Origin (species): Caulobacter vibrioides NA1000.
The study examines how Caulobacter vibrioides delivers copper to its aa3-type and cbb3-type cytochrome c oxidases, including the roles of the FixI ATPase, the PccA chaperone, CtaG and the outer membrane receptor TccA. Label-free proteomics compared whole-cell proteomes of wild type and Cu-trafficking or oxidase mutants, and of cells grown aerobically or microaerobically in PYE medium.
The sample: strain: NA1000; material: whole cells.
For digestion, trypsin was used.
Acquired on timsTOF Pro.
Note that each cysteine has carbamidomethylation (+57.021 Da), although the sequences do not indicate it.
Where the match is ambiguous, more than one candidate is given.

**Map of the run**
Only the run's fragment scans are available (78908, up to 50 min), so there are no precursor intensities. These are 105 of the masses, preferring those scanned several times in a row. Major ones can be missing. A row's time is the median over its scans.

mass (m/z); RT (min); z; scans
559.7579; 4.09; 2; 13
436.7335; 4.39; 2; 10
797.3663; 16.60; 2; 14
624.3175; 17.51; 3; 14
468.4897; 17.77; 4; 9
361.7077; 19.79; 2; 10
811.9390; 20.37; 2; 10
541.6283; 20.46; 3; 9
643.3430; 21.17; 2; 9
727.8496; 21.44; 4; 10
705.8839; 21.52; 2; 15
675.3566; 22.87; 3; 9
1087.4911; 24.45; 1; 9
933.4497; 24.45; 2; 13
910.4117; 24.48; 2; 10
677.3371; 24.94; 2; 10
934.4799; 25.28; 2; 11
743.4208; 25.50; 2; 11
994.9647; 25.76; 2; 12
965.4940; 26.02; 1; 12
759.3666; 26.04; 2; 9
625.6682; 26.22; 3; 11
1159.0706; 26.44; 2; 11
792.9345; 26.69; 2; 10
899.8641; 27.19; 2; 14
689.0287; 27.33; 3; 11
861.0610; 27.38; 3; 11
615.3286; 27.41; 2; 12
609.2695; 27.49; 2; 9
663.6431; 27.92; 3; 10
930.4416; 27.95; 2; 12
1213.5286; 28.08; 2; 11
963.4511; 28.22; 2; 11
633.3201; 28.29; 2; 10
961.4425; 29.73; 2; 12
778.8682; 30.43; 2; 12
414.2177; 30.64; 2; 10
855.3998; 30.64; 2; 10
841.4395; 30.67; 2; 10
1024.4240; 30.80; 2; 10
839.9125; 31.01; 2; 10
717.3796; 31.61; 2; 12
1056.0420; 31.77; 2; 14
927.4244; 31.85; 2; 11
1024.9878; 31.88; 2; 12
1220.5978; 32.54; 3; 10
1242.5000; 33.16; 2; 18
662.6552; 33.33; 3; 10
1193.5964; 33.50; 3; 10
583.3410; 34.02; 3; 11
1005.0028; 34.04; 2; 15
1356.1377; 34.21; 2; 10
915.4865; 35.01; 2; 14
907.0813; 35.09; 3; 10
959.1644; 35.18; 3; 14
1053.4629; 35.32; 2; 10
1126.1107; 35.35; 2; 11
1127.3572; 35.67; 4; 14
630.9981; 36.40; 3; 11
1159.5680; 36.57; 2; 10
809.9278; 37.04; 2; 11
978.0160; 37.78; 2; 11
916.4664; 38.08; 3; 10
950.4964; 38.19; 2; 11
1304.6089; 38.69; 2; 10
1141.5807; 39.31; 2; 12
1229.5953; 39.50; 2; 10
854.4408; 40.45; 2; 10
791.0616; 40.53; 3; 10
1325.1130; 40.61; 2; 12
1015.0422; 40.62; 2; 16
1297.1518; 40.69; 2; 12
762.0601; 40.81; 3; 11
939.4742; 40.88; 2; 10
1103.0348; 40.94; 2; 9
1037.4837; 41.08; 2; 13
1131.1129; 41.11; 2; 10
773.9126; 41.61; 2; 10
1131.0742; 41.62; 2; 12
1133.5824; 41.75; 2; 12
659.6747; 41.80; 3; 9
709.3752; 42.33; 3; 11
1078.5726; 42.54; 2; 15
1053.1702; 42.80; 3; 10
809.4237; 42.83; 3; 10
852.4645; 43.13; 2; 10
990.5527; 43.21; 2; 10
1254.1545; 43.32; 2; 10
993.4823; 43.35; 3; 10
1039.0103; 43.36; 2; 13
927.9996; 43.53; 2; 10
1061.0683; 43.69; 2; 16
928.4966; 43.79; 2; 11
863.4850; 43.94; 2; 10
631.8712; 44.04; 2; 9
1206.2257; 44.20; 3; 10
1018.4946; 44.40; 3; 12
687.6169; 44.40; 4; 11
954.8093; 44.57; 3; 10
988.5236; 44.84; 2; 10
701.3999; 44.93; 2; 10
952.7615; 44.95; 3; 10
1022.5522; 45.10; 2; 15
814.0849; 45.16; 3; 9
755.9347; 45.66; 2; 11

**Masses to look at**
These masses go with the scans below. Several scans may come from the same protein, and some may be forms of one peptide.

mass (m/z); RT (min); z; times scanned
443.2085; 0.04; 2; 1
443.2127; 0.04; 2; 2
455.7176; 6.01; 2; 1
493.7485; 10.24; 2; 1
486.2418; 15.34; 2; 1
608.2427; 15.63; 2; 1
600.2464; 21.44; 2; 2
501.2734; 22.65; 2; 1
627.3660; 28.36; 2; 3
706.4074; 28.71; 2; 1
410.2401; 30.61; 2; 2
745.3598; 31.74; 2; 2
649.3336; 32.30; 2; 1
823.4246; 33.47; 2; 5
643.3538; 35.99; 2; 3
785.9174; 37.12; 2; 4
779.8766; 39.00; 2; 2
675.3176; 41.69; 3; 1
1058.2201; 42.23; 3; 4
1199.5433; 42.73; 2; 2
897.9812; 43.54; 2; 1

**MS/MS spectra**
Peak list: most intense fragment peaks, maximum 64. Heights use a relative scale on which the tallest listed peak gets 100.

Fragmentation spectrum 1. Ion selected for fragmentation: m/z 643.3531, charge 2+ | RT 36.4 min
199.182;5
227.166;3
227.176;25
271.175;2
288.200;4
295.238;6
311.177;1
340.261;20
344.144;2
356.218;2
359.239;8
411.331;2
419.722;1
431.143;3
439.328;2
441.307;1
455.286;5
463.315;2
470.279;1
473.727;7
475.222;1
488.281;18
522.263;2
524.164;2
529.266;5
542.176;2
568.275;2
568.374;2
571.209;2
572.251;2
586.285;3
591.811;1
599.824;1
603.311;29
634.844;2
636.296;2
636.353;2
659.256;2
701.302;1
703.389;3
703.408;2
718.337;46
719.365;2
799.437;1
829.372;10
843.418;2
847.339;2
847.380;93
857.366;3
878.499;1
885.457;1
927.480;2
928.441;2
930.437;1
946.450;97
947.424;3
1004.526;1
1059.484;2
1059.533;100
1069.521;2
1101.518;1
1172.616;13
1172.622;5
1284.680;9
Possible identities:
1) ILLVEDDEAIR (prob. 0.99)
Peak identities:
  1059.53 y9
  946.45 y8
  847.38 y7
  718.34 y6
  603.31 y5
  227.18 b2
  340.26 b3
  488.28 y4
  1172.62 y10
  829.37 y7-H2O
  359.24 y3
  473.73 y8^2+
  455.29 int(LLVE)
  199.18 a2
  288.20 y2
  431.14 int(DDEA)
  586.29 y5-NH3
  271.18 y2-NH3
  411.33 a4
  928.44 y8-H2O
  568.37 b5
  439.33 b4
  344.14 int(VED)
  634.84 precursor-NH3^2+

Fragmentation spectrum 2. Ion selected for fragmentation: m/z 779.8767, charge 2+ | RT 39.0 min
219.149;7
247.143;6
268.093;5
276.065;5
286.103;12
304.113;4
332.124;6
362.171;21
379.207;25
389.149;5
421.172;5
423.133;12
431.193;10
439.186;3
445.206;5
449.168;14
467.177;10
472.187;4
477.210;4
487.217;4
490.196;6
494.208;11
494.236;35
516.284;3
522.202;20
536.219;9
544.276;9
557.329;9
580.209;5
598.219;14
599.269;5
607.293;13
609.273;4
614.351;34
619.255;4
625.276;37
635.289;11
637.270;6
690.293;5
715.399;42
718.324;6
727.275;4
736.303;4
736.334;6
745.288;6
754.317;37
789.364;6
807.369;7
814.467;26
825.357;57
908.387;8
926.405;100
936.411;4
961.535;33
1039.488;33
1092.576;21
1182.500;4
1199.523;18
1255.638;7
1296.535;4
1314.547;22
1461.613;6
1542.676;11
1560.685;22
Possible identities:
1) DTSYMFVTGPDVVK (prob. 0.99)
Peak identities:
  715.40 y7
  614.35 y6
  961.54 y9
  814.47 y8
  1092.58 y10
  598.22 b5
  449.17 b4-H2O
  286.10 b3-H2O
  467.18 b4
  557.33 y5
  1255.64 y11
  745.29 b6
  580.21 b5-H2O
  727.28 b6-H2O
  304.11 b3
  439.19 a4

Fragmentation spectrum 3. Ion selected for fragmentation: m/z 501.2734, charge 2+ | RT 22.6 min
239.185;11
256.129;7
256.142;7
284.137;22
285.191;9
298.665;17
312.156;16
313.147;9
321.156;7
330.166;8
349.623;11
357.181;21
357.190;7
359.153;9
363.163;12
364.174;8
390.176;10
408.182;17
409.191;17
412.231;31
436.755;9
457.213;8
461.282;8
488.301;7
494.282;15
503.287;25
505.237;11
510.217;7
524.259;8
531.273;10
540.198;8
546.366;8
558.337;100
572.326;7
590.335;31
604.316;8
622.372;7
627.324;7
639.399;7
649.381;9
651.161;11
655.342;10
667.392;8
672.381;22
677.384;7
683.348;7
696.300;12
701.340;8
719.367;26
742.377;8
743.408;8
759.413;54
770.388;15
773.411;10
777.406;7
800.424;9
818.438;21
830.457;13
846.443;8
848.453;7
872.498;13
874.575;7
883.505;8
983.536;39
Possible identities:
1) ELSNPWKK (prob. 0.99)
Peak identities:
  558.34 y4
  759.41 y6
  412.23 int(PWK)
  672.38 y5
  312.16 b3-H2O
  872.50 y7
  436.76 y7^2+
  330.17 b3
  461.28 y3
  742.38 y6-NH3

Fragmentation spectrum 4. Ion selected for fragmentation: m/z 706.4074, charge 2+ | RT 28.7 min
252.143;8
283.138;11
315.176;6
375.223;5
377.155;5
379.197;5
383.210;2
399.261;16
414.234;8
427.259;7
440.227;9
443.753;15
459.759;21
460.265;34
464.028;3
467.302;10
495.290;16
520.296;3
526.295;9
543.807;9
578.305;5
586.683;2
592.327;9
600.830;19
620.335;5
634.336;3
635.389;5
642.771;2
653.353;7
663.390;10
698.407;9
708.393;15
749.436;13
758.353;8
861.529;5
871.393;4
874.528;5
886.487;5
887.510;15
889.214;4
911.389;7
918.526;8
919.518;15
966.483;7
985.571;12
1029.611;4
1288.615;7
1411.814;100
Possible identities:
1) LEAIVHPLVGAHR (prob. 0.90)
Peak identities:
  1411.81 precursor
  399.26 a4
  443.75 y8^2+
  749.44 y7
  985.57 y9
  663.39 b6
  427.26 b4
  886.49 y8
  635.39 a6
  375.22 y7^2+
  1029.61 b10
  383.21 y3

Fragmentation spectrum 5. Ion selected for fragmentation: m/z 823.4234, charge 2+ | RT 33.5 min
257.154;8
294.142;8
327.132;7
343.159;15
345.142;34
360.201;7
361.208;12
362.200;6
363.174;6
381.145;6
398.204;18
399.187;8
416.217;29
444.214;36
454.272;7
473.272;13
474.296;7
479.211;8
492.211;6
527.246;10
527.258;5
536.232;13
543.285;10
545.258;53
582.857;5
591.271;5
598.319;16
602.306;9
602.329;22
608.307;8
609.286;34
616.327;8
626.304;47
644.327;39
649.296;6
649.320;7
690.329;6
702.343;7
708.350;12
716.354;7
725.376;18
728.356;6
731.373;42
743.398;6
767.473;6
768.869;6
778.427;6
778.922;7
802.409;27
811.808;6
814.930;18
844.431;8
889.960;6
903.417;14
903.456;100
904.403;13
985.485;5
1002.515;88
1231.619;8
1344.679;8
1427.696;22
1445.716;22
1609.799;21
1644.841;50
Possible identities:
1) TVTNEVVTAEELGGAR (prob. 0.99)
Peak identities:
  903.46 y9
  1002.52 y10
  545.26 b5
  731.37 y7
  644.33 b6
  345.14 int(TNE)
  416.22 b4
  802.41 y8
  1445.72 y14
  1427.70 y14-H2O
  602.33 y6
  398.20 b4-H2O
  725.38 b7-H2O
  527.25 b5-H2O
  399.19 b4-NH3
  1344.68 y13
  844.43 b8
  360.20 y4
  327.13 int(TNE-H2O)
  743.40 b7
  985.49 y10-NH3

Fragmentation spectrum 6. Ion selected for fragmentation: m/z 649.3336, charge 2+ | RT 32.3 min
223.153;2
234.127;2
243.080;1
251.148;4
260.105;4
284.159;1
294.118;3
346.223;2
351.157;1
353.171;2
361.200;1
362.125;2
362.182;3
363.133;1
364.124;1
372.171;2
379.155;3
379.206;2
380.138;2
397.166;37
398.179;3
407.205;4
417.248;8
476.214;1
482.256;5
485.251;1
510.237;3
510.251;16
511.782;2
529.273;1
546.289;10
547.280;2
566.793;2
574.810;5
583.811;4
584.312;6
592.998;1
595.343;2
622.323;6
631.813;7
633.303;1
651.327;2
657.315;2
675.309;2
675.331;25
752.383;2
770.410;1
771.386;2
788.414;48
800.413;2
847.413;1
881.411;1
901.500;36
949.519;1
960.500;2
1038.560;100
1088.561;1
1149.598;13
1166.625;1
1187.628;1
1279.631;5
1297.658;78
Possible identities:
1) MQHILEELER (prob. 0.99)
Peak identities:
  1038.56 y8
  1297.66 precursor
  788.41 y6
  397.17 b3
  901.50 y7
  675.33 y5
  510.25 b4
  1149.60 y9-NH3
  546.29 y4
  417.25 y3
  584.31 y9^2+ iso1
  574.81 y9-H2O^2+
  482.26 a4
  583.81 y9^2+
  260.11 b2
  379.16 b3-H2O
  752.38 b6
  380.14 b3-NH3
  771.39 y6-NH3
  657.32 y5-H2O
  379.21 int(QHI)
  770.41 y6-H2O
  243.08 b2-NH3
  1166.63 y9
  881.41 b7

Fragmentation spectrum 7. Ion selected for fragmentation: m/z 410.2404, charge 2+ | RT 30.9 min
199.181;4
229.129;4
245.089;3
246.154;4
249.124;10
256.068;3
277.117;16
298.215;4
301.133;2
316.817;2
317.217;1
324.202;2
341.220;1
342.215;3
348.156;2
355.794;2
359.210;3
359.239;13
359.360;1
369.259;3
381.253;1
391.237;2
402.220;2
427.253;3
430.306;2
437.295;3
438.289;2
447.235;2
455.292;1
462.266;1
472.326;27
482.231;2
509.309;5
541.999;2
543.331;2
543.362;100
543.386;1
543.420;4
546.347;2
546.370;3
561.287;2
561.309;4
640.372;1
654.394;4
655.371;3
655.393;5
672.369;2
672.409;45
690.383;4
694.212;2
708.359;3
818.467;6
Possible identities:
1) FEAILAR (prob. 0.80)
2) FEALIAR (prob. 0.20)
The I/L forms fit the peaks equally well.
Peak identities for the leading candidate:
  543.36 y5
  672.41 y6
  472.33 y4
  277.12 b2
  359.24 y3
  249.12 a2
  654.39 y6-H2O
  246.15 y2
  229.13 y2-NH3
  298.22 int(AIL)
  342.22 y3-NH3
  427.25 int(EAIL)
  655.37 y6-NH3
  348.16 b3
  455.29 y4-NH3

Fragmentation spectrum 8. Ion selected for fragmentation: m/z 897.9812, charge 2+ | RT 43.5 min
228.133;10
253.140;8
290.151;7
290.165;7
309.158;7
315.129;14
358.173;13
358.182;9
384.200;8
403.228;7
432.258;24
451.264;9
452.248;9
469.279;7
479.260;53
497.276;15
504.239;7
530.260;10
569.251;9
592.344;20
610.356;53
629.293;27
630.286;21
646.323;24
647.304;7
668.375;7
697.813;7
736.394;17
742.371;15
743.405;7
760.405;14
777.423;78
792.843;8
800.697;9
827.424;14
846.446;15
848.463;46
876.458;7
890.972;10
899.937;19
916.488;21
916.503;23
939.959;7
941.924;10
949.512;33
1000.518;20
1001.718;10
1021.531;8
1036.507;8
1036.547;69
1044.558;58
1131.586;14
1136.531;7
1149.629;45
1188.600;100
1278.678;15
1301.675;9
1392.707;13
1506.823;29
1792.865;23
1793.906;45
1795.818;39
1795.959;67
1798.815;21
Possible identities:
1) AAFLNELSTAPFTSAVR (prob. 0.90)
Peak identities:
  777.42 y7
  1036.55 y10
  848.46 y8
  1149.63 y11
  949.51 y9
  629.29 b6-NH3
  432.26 y4
  646.32 b6
  1000.52 b10-H2O
  742.37 b7-NH3
  1278.68 y12
  846.45 b8
  760.41 y7-NH3
  1392.71 y13
  290.15 b3
  403.23 b4

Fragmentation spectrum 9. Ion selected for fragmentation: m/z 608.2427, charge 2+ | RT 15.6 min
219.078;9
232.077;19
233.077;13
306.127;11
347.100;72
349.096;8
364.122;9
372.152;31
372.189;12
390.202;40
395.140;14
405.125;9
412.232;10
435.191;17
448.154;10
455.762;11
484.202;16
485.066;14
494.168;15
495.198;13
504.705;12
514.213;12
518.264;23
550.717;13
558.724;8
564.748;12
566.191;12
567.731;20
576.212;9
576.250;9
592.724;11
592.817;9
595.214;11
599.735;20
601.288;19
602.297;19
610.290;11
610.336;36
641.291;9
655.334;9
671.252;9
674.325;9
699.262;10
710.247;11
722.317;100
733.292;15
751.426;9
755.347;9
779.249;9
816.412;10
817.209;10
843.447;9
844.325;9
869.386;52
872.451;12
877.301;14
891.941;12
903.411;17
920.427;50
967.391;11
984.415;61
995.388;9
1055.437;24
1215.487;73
Possible identities:
1) CADFGM[Oxidation]QDQK (prob. 0.99)
Peak identities:
  722.32 y6
  1215.49 precursor
  347.10 b3
  984.42 y8
  869.39 y7
  390.20 y3
  372.15 int(QDQ)
  1055.44 y9
  518.26 y4
  599.74 precursor-NH3^2+
  232.08 b2
  435.19 y7^2+
  484.20 y8-NH3^2+
  494.17 b4
  372.19 y3-H2O
  967.39 y8-NH3
  448.15 int(GM[Oxidation]QD)

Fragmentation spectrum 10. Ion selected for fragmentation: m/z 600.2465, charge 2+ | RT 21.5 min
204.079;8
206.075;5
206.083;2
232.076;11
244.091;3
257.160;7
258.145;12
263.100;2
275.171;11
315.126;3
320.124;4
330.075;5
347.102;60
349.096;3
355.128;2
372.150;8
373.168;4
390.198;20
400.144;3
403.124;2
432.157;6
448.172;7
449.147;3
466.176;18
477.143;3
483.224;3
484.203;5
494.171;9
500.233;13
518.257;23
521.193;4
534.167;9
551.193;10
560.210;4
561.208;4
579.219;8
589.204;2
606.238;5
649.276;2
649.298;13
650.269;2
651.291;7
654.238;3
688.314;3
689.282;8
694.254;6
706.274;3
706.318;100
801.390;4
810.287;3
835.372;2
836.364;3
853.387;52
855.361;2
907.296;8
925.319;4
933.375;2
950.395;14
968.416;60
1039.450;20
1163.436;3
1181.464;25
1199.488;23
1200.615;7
Compared with scan 9, this peptide measures about 15.99 Da lighter. Shared peaks include scan 9's b2, b3, b4, y3 and y4. Moved by the same mass: scan 9's y6 to 706.32, y7 to 853.39, y8 to 968.42, y9 to 1039.45.
Possible identities:
1) CADFGMQDQK (prob. 0.99)
Peak identities:
  706.32 y6
  968.42 y8
  347.10 b3
  853.39 y7
  1199.49 precursor
  518.26 y4
  390.20 y3
  1039.45 y9
  466.18 a4
  950.40 y8-H2O
  649.30 y5
  258.15 y2-NH3
  275.17 y2
  232.08 b2
  551.19 b5
  494.17 b4
  204.08 a2
  372.15 int(QDQ)
  257.16 y2-H2O
  432.16 int(GMQD)
  320.12 int(DFG)
  925.32 b8
  373.17 y3-NH3
  810.29 b7
  244.09 int(QD)
  836.36 y7-NH3
  688.31 y6-H2O
  263.10 int(DF)
  835.37 y7-H2O

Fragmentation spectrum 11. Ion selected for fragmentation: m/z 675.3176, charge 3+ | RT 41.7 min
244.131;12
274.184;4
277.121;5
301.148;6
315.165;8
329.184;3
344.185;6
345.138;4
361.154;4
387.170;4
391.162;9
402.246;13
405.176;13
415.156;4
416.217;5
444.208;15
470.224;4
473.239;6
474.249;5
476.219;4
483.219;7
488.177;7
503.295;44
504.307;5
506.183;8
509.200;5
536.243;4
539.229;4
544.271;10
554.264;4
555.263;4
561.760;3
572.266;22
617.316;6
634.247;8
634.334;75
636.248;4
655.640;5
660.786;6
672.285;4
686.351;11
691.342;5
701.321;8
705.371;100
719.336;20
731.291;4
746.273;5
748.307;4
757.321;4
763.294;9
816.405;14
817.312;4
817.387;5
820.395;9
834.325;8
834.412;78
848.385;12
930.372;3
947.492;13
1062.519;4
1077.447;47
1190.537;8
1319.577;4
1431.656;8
Possible identities:
1) SGVAEGAFENDLEAMTQVR (prob. 0.99)
Peak identities:
  705.37 y6
  834.41 y7
  634.33 y5
  1077.45 b11
  503.30 y4
  572.27 b7
  719.34 b8
  444.21 b5
  816.41 y7-H2O
  402.25 y3
  405.18 int(EGAF)
  947.49 y8
  244.13 b3
  848.39 b9
  544.27 a7
  391.16 int(FEN)
  701.32 b8-H2O
  315.17 b4
  1190.54 b12
  483.22 b6-H2O
  344.19 y6-H2O^2+
  617.32 y5-NH3
  474.25 y8^2+
  416.22 a5
  691.34 a8
  817.39 y7-NH3
  1319.58 b13
  554.26 b7-H2O
  274.18 y2
  1062.52 y9
  361.15 int(MTQ)
  329.18 int(TQV)

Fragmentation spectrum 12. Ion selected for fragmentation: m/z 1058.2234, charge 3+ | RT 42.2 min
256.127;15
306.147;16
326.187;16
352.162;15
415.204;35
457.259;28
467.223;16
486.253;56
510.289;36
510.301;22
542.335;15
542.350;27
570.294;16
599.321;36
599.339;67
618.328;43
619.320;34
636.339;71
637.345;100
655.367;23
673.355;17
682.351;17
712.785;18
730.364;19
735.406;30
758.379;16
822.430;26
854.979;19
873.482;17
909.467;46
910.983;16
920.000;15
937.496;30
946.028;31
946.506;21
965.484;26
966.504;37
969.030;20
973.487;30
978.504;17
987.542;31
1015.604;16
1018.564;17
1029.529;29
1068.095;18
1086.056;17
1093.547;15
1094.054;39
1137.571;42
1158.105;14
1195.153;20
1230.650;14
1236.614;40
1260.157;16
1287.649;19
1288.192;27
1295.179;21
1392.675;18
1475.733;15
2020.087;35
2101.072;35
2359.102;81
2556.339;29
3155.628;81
Possible identities: no peptide assigned
A peptide near this m/z would explain some peaks: TLLEAAPSPGAVVNTSSIAGVVGNGSSVPYAASK, 3+, precursor 1057.89. Ions: b6 599.34, y6 636.34, y7 735.41, y8 822.43, y9 909.47, b10 937.50, y13 1236.61

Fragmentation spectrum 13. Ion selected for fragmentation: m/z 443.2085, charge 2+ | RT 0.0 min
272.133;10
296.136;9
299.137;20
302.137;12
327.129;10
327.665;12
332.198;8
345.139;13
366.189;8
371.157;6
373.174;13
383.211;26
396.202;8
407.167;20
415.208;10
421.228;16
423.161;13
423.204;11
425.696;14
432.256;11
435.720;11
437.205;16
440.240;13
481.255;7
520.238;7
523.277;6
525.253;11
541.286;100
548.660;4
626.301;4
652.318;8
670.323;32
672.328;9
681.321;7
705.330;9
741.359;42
Possible identities:
1) GSAETGHAR (prob. 0.90)
Peak identities:
  541.29 y5
  741.36 y7
  670.32 y6
  383.21 y3
  345.14 b4
  440.24 y4
  423.20 y4-NH3
  327.13 b4-H2O
  296.14 int(TGH)
  366.19 y3-NH3
  652.32 y6-H2O
  523.28 y5-H2O

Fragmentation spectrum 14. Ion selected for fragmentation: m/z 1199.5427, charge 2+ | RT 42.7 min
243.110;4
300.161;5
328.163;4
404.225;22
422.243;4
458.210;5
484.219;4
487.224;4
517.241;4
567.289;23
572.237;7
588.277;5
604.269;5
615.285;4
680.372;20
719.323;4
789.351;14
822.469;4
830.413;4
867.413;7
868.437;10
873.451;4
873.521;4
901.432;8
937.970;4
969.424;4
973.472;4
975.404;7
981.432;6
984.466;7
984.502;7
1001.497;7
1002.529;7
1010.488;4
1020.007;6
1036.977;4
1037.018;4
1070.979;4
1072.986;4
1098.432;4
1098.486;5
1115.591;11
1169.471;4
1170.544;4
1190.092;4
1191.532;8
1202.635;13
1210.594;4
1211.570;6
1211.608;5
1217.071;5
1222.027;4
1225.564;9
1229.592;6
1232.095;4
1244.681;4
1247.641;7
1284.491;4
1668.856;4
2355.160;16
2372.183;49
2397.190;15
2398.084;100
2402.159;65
Possible identities:
1) NAAAFGADAIVLDADCCDPLYR (prob. 0.90)
Peak identities:
  2398.08 precursor
  789.35 b9
  1001.50 b11
  984.47 b11-NH3
  1229.59 b13
  1098.49 y20-NH3^2+
  458.21 b5-NH3
  1211.61 b13-H2O
  1098.43 y8
  1169.47 y9
  1284.49 y10
  328.16 b4

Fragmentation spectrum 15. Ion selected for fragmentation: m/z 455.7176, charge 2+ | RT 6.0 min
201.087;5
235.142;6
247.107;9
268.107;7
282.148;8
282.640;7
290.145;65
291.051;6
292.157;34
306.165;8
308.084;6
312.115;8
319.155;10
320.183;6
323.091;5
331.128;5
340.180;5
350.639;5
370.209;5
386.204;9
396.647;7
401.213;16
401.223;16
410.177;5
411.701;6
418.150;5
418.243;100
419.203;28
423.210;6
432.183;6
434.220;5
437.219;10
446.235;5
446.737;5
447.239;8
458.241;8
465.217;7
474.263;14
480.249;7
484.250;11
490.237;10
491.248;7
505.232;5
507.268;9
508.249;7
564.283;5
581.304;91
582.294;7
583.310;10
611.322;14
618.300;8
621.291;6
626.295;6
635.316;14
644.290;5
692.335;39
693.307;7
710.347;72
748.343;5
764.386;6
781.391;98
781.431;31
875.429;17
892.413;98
Possible identities:
1) EAEYKDR (prob. 0.99)
Peak identities:
  418.24 y3
  781.39 y6
  581.30 y4
  710.35 y5
  290.15 y2
  692.34 y5-H2O
  401.21 y3-NH3
  312.12 b3-H2O
  282.15 y4-H2O^2+
  282.64 y4-NH3^2+
  621.29 b5
  564.28 y4-NH3
  201.09 b2

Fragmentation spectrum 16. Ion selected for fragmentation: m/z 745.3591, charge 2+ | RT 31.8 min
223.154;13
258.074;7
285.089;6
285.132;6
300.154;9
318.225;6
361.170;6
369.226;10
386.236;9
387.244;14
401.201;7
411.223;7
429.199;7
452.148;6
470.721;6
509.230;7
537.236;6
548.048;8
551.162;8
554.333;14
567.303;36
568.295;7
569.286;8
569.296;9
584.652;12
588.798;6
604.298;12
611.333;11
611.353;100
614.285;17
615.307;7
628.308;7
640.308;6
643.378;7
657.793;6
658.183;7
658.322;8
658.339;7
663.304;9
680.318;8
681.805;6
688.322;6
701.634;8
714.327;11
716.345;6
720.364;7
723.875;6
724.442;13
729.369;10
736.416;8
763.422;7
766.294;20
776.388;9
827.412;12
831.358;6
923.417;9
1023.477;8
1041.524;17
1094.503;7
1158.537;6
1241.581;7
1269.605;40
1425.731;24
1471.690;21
Possible identities:
1) GYIDDVIM[Oxidation]PHGTR (prob. 0.90)
Peak identities:
  1269.61 y11
  567.30 y5
  1041.52 y9
  827.41 y7
  714.33 y6
  663.30 b6
  776.39 b7
  923.42 b8
  763.42 y7-CH4SO

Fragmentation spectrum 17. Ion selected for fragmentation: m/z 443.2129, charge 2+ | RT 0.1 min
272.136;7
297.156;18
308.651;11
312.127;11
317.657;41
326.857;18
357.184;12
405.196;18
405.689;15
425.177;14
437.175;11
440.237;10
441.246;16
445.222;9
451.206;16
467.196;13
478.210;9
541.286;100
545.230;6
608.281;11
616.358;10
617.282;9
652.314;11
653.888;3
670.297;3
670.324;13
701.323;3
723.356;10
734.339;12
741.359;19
Same precursor as scan 13 and at about the same time. Shared peaks include scan 13's y4, y5, y6 and y7.
Possible identities:
1) GSAETGHAR (prob. 0.99)
Peak identities:
  541.29 y5
  741.36 y7
  405.69 y8-H2O^2+
  425.18 int(ETGH)
  670.32 y6
  652.31 y6-H2O
  723.36 y7-H2O
  440.24 y4

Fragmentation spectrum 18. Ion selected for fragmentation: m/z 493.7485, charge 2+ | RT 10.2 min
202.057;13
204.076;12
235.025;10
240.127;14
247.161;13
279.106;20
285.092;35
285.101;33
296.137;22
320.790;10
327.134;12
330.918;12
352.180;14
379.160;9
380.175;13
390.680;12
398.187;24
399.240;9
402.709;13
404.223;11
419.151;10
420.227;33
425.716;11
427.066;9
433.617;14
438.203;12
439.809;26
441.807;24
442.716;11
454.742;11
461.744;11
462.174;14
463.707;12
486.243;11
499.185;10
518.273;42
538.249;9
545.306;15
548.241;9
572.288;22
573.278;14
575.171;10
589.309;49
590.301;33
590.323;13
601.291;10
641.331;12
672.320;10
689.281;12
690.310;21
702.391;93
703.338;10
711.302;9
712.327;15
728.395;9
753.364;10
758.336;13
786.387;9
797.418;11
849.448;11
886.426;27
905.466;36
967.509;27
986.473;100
Possible identities:
1) M[Oxidation]HIANGTAR (prob. 0.99)
Peak identities:
  702.39 y7
  589.31 y6
  518.27 y5
  420.23 y8^2+
  285.10 b2
  398.19 b3
  572.29 y6-NH3
  380.18 b3-H2O
  404.22 y4
  461.74 precursor-CH4SO^2+

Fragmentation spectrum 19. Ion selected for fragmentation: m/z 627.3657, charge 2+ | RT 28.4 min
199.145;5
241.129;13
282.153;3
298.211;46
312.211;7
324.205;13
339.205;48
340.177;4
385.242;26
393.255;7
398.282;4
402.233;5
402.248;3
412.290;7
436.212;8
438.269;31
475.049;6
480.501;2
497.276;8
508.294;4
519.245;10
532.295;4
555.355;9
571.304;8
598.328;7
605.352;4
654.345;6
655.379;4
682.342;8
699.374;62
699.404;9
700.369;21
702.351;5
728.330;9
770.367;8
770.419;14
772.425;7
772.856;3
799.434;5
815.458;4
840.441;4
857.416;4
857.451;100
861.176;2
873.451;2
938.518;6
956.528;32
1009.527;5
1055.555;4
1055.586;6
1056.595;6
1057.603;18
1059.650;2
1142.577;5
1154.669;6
Possible identities:
1) VVVVSAPAEVQR (prob. 0.99)
Peak identities:
  857.45 y8
  699.37 y6
  298.21 b3
  956.53 y9
  770.42 y7
  555.36 b6
  682.34 y6-NH3
  938.52 y9-H2O
  1056.60 y10 iso1
  1154.67 y11
  1055.59 y10
  199.15 b2
  402.25 y3

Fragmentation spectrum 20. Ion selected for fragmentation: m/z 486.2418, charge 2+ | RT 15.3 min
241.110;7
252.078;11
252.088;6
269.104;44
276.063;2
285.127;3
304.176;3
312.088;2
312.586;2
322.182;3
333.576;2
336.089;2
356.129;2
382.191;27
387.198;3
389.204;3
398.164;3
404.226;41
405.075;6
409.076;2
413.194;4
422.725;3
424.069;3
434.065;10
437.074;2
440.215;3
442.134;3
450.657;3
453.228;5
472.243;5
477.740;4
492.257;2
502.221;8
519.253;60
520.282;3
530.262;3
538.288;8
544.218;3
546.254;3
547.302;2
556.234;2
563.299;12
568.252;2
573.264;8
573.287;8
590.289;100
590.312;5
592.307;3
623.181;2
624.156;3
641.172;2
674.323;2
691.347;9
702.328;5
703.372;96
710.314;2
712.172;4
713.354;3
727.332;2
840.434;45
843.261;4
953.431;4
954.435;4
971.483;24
Possible identities:
1) MHIAN[Deamidated]GTAR (prob. 0.99)
Peak identities:
  590.29 y6
  703.37 y7
  519.25 y5
  840.43 y8
  269.10 b2
  404.23 y4
  382.19 b3
  573.26 y6-NH3
  502.22 y5-NH3
  241.11 a2
  453.23 b4
  387.20 y4-NH3
  568.25 b5

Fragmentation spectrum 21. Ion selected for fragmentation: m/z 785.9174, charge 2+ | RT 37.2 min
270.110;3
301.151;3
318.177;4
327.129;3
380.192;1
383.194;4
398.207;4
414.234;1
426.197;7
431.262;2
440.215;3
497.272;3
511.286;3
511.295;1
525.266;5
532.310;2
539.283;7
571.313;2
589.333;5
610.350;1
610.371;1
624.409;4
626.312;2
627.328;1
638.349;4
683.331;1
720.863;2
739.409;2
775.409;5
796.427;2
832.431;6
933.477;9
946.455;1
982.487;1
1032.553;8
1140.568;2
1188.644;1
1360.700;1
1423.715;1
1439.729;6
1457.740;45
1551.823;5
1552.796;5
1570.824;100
Possible identities:
1) IPGDGVVTGWGTINGK (prob. 0.99)
Peak identities:
  1570.82 precursor
  1457.74 y15
  933.48 y9
  1032.55 y10
  426.20 int(PGDGV)
  539.28 b6
  1439.73 y15-H2O
  832.43 y8
  775.41 y7
  589.33 y6
  525.27 int(PGDGVV)
  318.18 y3
  638.35 b7
  383.19 b4
  301.15 y3-NH3
  440.22 b5
  270.11 int(PGD)
  511.29 a6
  327.13 int(PGDG)
  739.41 b8
  431.26 y4
  796.43 b9
  571.31 y6-H2O
  532.31 y5
  720.86 y15-NH3^2+
  1140.57 b12
  1360.70 y14
  414.23 y4-NH3
  1188.64 y12
  982.49 b10

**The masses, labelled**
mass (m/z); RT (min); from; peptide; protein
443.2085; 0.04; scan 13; GSAETGHAR; LexA-related transcriptional repressor (A0A0H3C567)
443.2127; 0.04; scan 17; GSAETGHAR; LexA-related transcriptional repressor (A0A0H3C567)
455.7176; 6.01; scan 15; EAEYKDR; Propionyl-CoA carboxylase beta chain (A0A0H3CB02)
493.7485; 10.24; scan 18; M[Oxidation]HIANGTAR; TspO protein (A0A0H3CEQ4)
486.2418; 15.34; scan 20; MHIAN[Deamidated]GTAR; TspO protein (A0A0H3CEQ4)
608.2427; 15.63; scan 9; CADFGM[Oxidation]QDQK; Propionyl-CoA carboxylase beta chain (A0A0H3CB02)
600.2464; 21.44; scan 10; CADFGMQDQK; Propionyl-CoA carboxylase beta chain (A0A0H3CB02)
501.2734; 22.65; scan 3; ELSNPWKK; Propionyl-CoA carboxylase beta chain (A0A0H3CB02)
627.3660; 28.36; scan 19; VVVVSAPAEVQR; coaE
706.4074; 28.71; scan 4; LEAIVHPLVGAHR; coaE
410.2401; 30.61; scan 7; FEAILAR (I or L uncertain); coaE
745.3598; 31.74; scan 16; GYIDDVIM[Oxidation]PHGTR; Propionyl-CoA carboxylase beta chain (A0A0H3CB02)
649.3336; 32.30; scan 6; MQHILEELER; Propionyl-CoA carboxylase beta chain (A0A0H3CB02)
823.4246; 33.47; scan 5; TVTNEVVTAEELGGAR; Propionyl-CoA carboxylase beta chain (A0A0H3CB02)
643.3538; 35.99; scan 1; ILLVEDDEAIR; Two-component receiver domain protein (A0A0H3C5W1)
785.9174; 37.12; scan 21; IPGDGVVTGWGTINGK; Propionyl-CoA carboxylase beta chain (A0A0H3CB02)
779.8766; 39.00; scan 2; DTSYMFVTGPDVVK; Propionyl-CoA carboxylase beta chain (A0A0H3CB02)
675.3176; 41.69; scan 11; SGVAEGAFENDLEAMTQVR; Propionyl-CoA carboxylase beta chain (A0A0H3CB02)
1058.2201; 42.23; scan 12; not assigned; -
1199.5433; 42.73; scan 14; NAAAFGADAIVLDADCCDPLYR; 23S rRNA methyltransferase (A0A0H3C8Z3)
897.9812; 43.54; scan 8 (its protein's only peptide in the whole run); AAFLNELSTAPFTSAVR; vanB (rests on one peptide)

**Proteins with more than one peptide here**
- Scans 2, 3, 5, 6, 9, 10, 11, 15, 16 and 21: 9 peptides of Propionyl-CoA carboxylase beta chain (CCNA_02054, A0A0H3CB02). These scans cover residues 1-10, 59-84, 186-215, 221-239, 454-460, 471-483 and 497-504 of its 510 residues.
- Scans 4, 7 and 19: 3 peptides of Dephospho-CoA kinase (coaE, P58100). These scans cover residues 81-93, 127-138 and 152-158 of its 199 residues.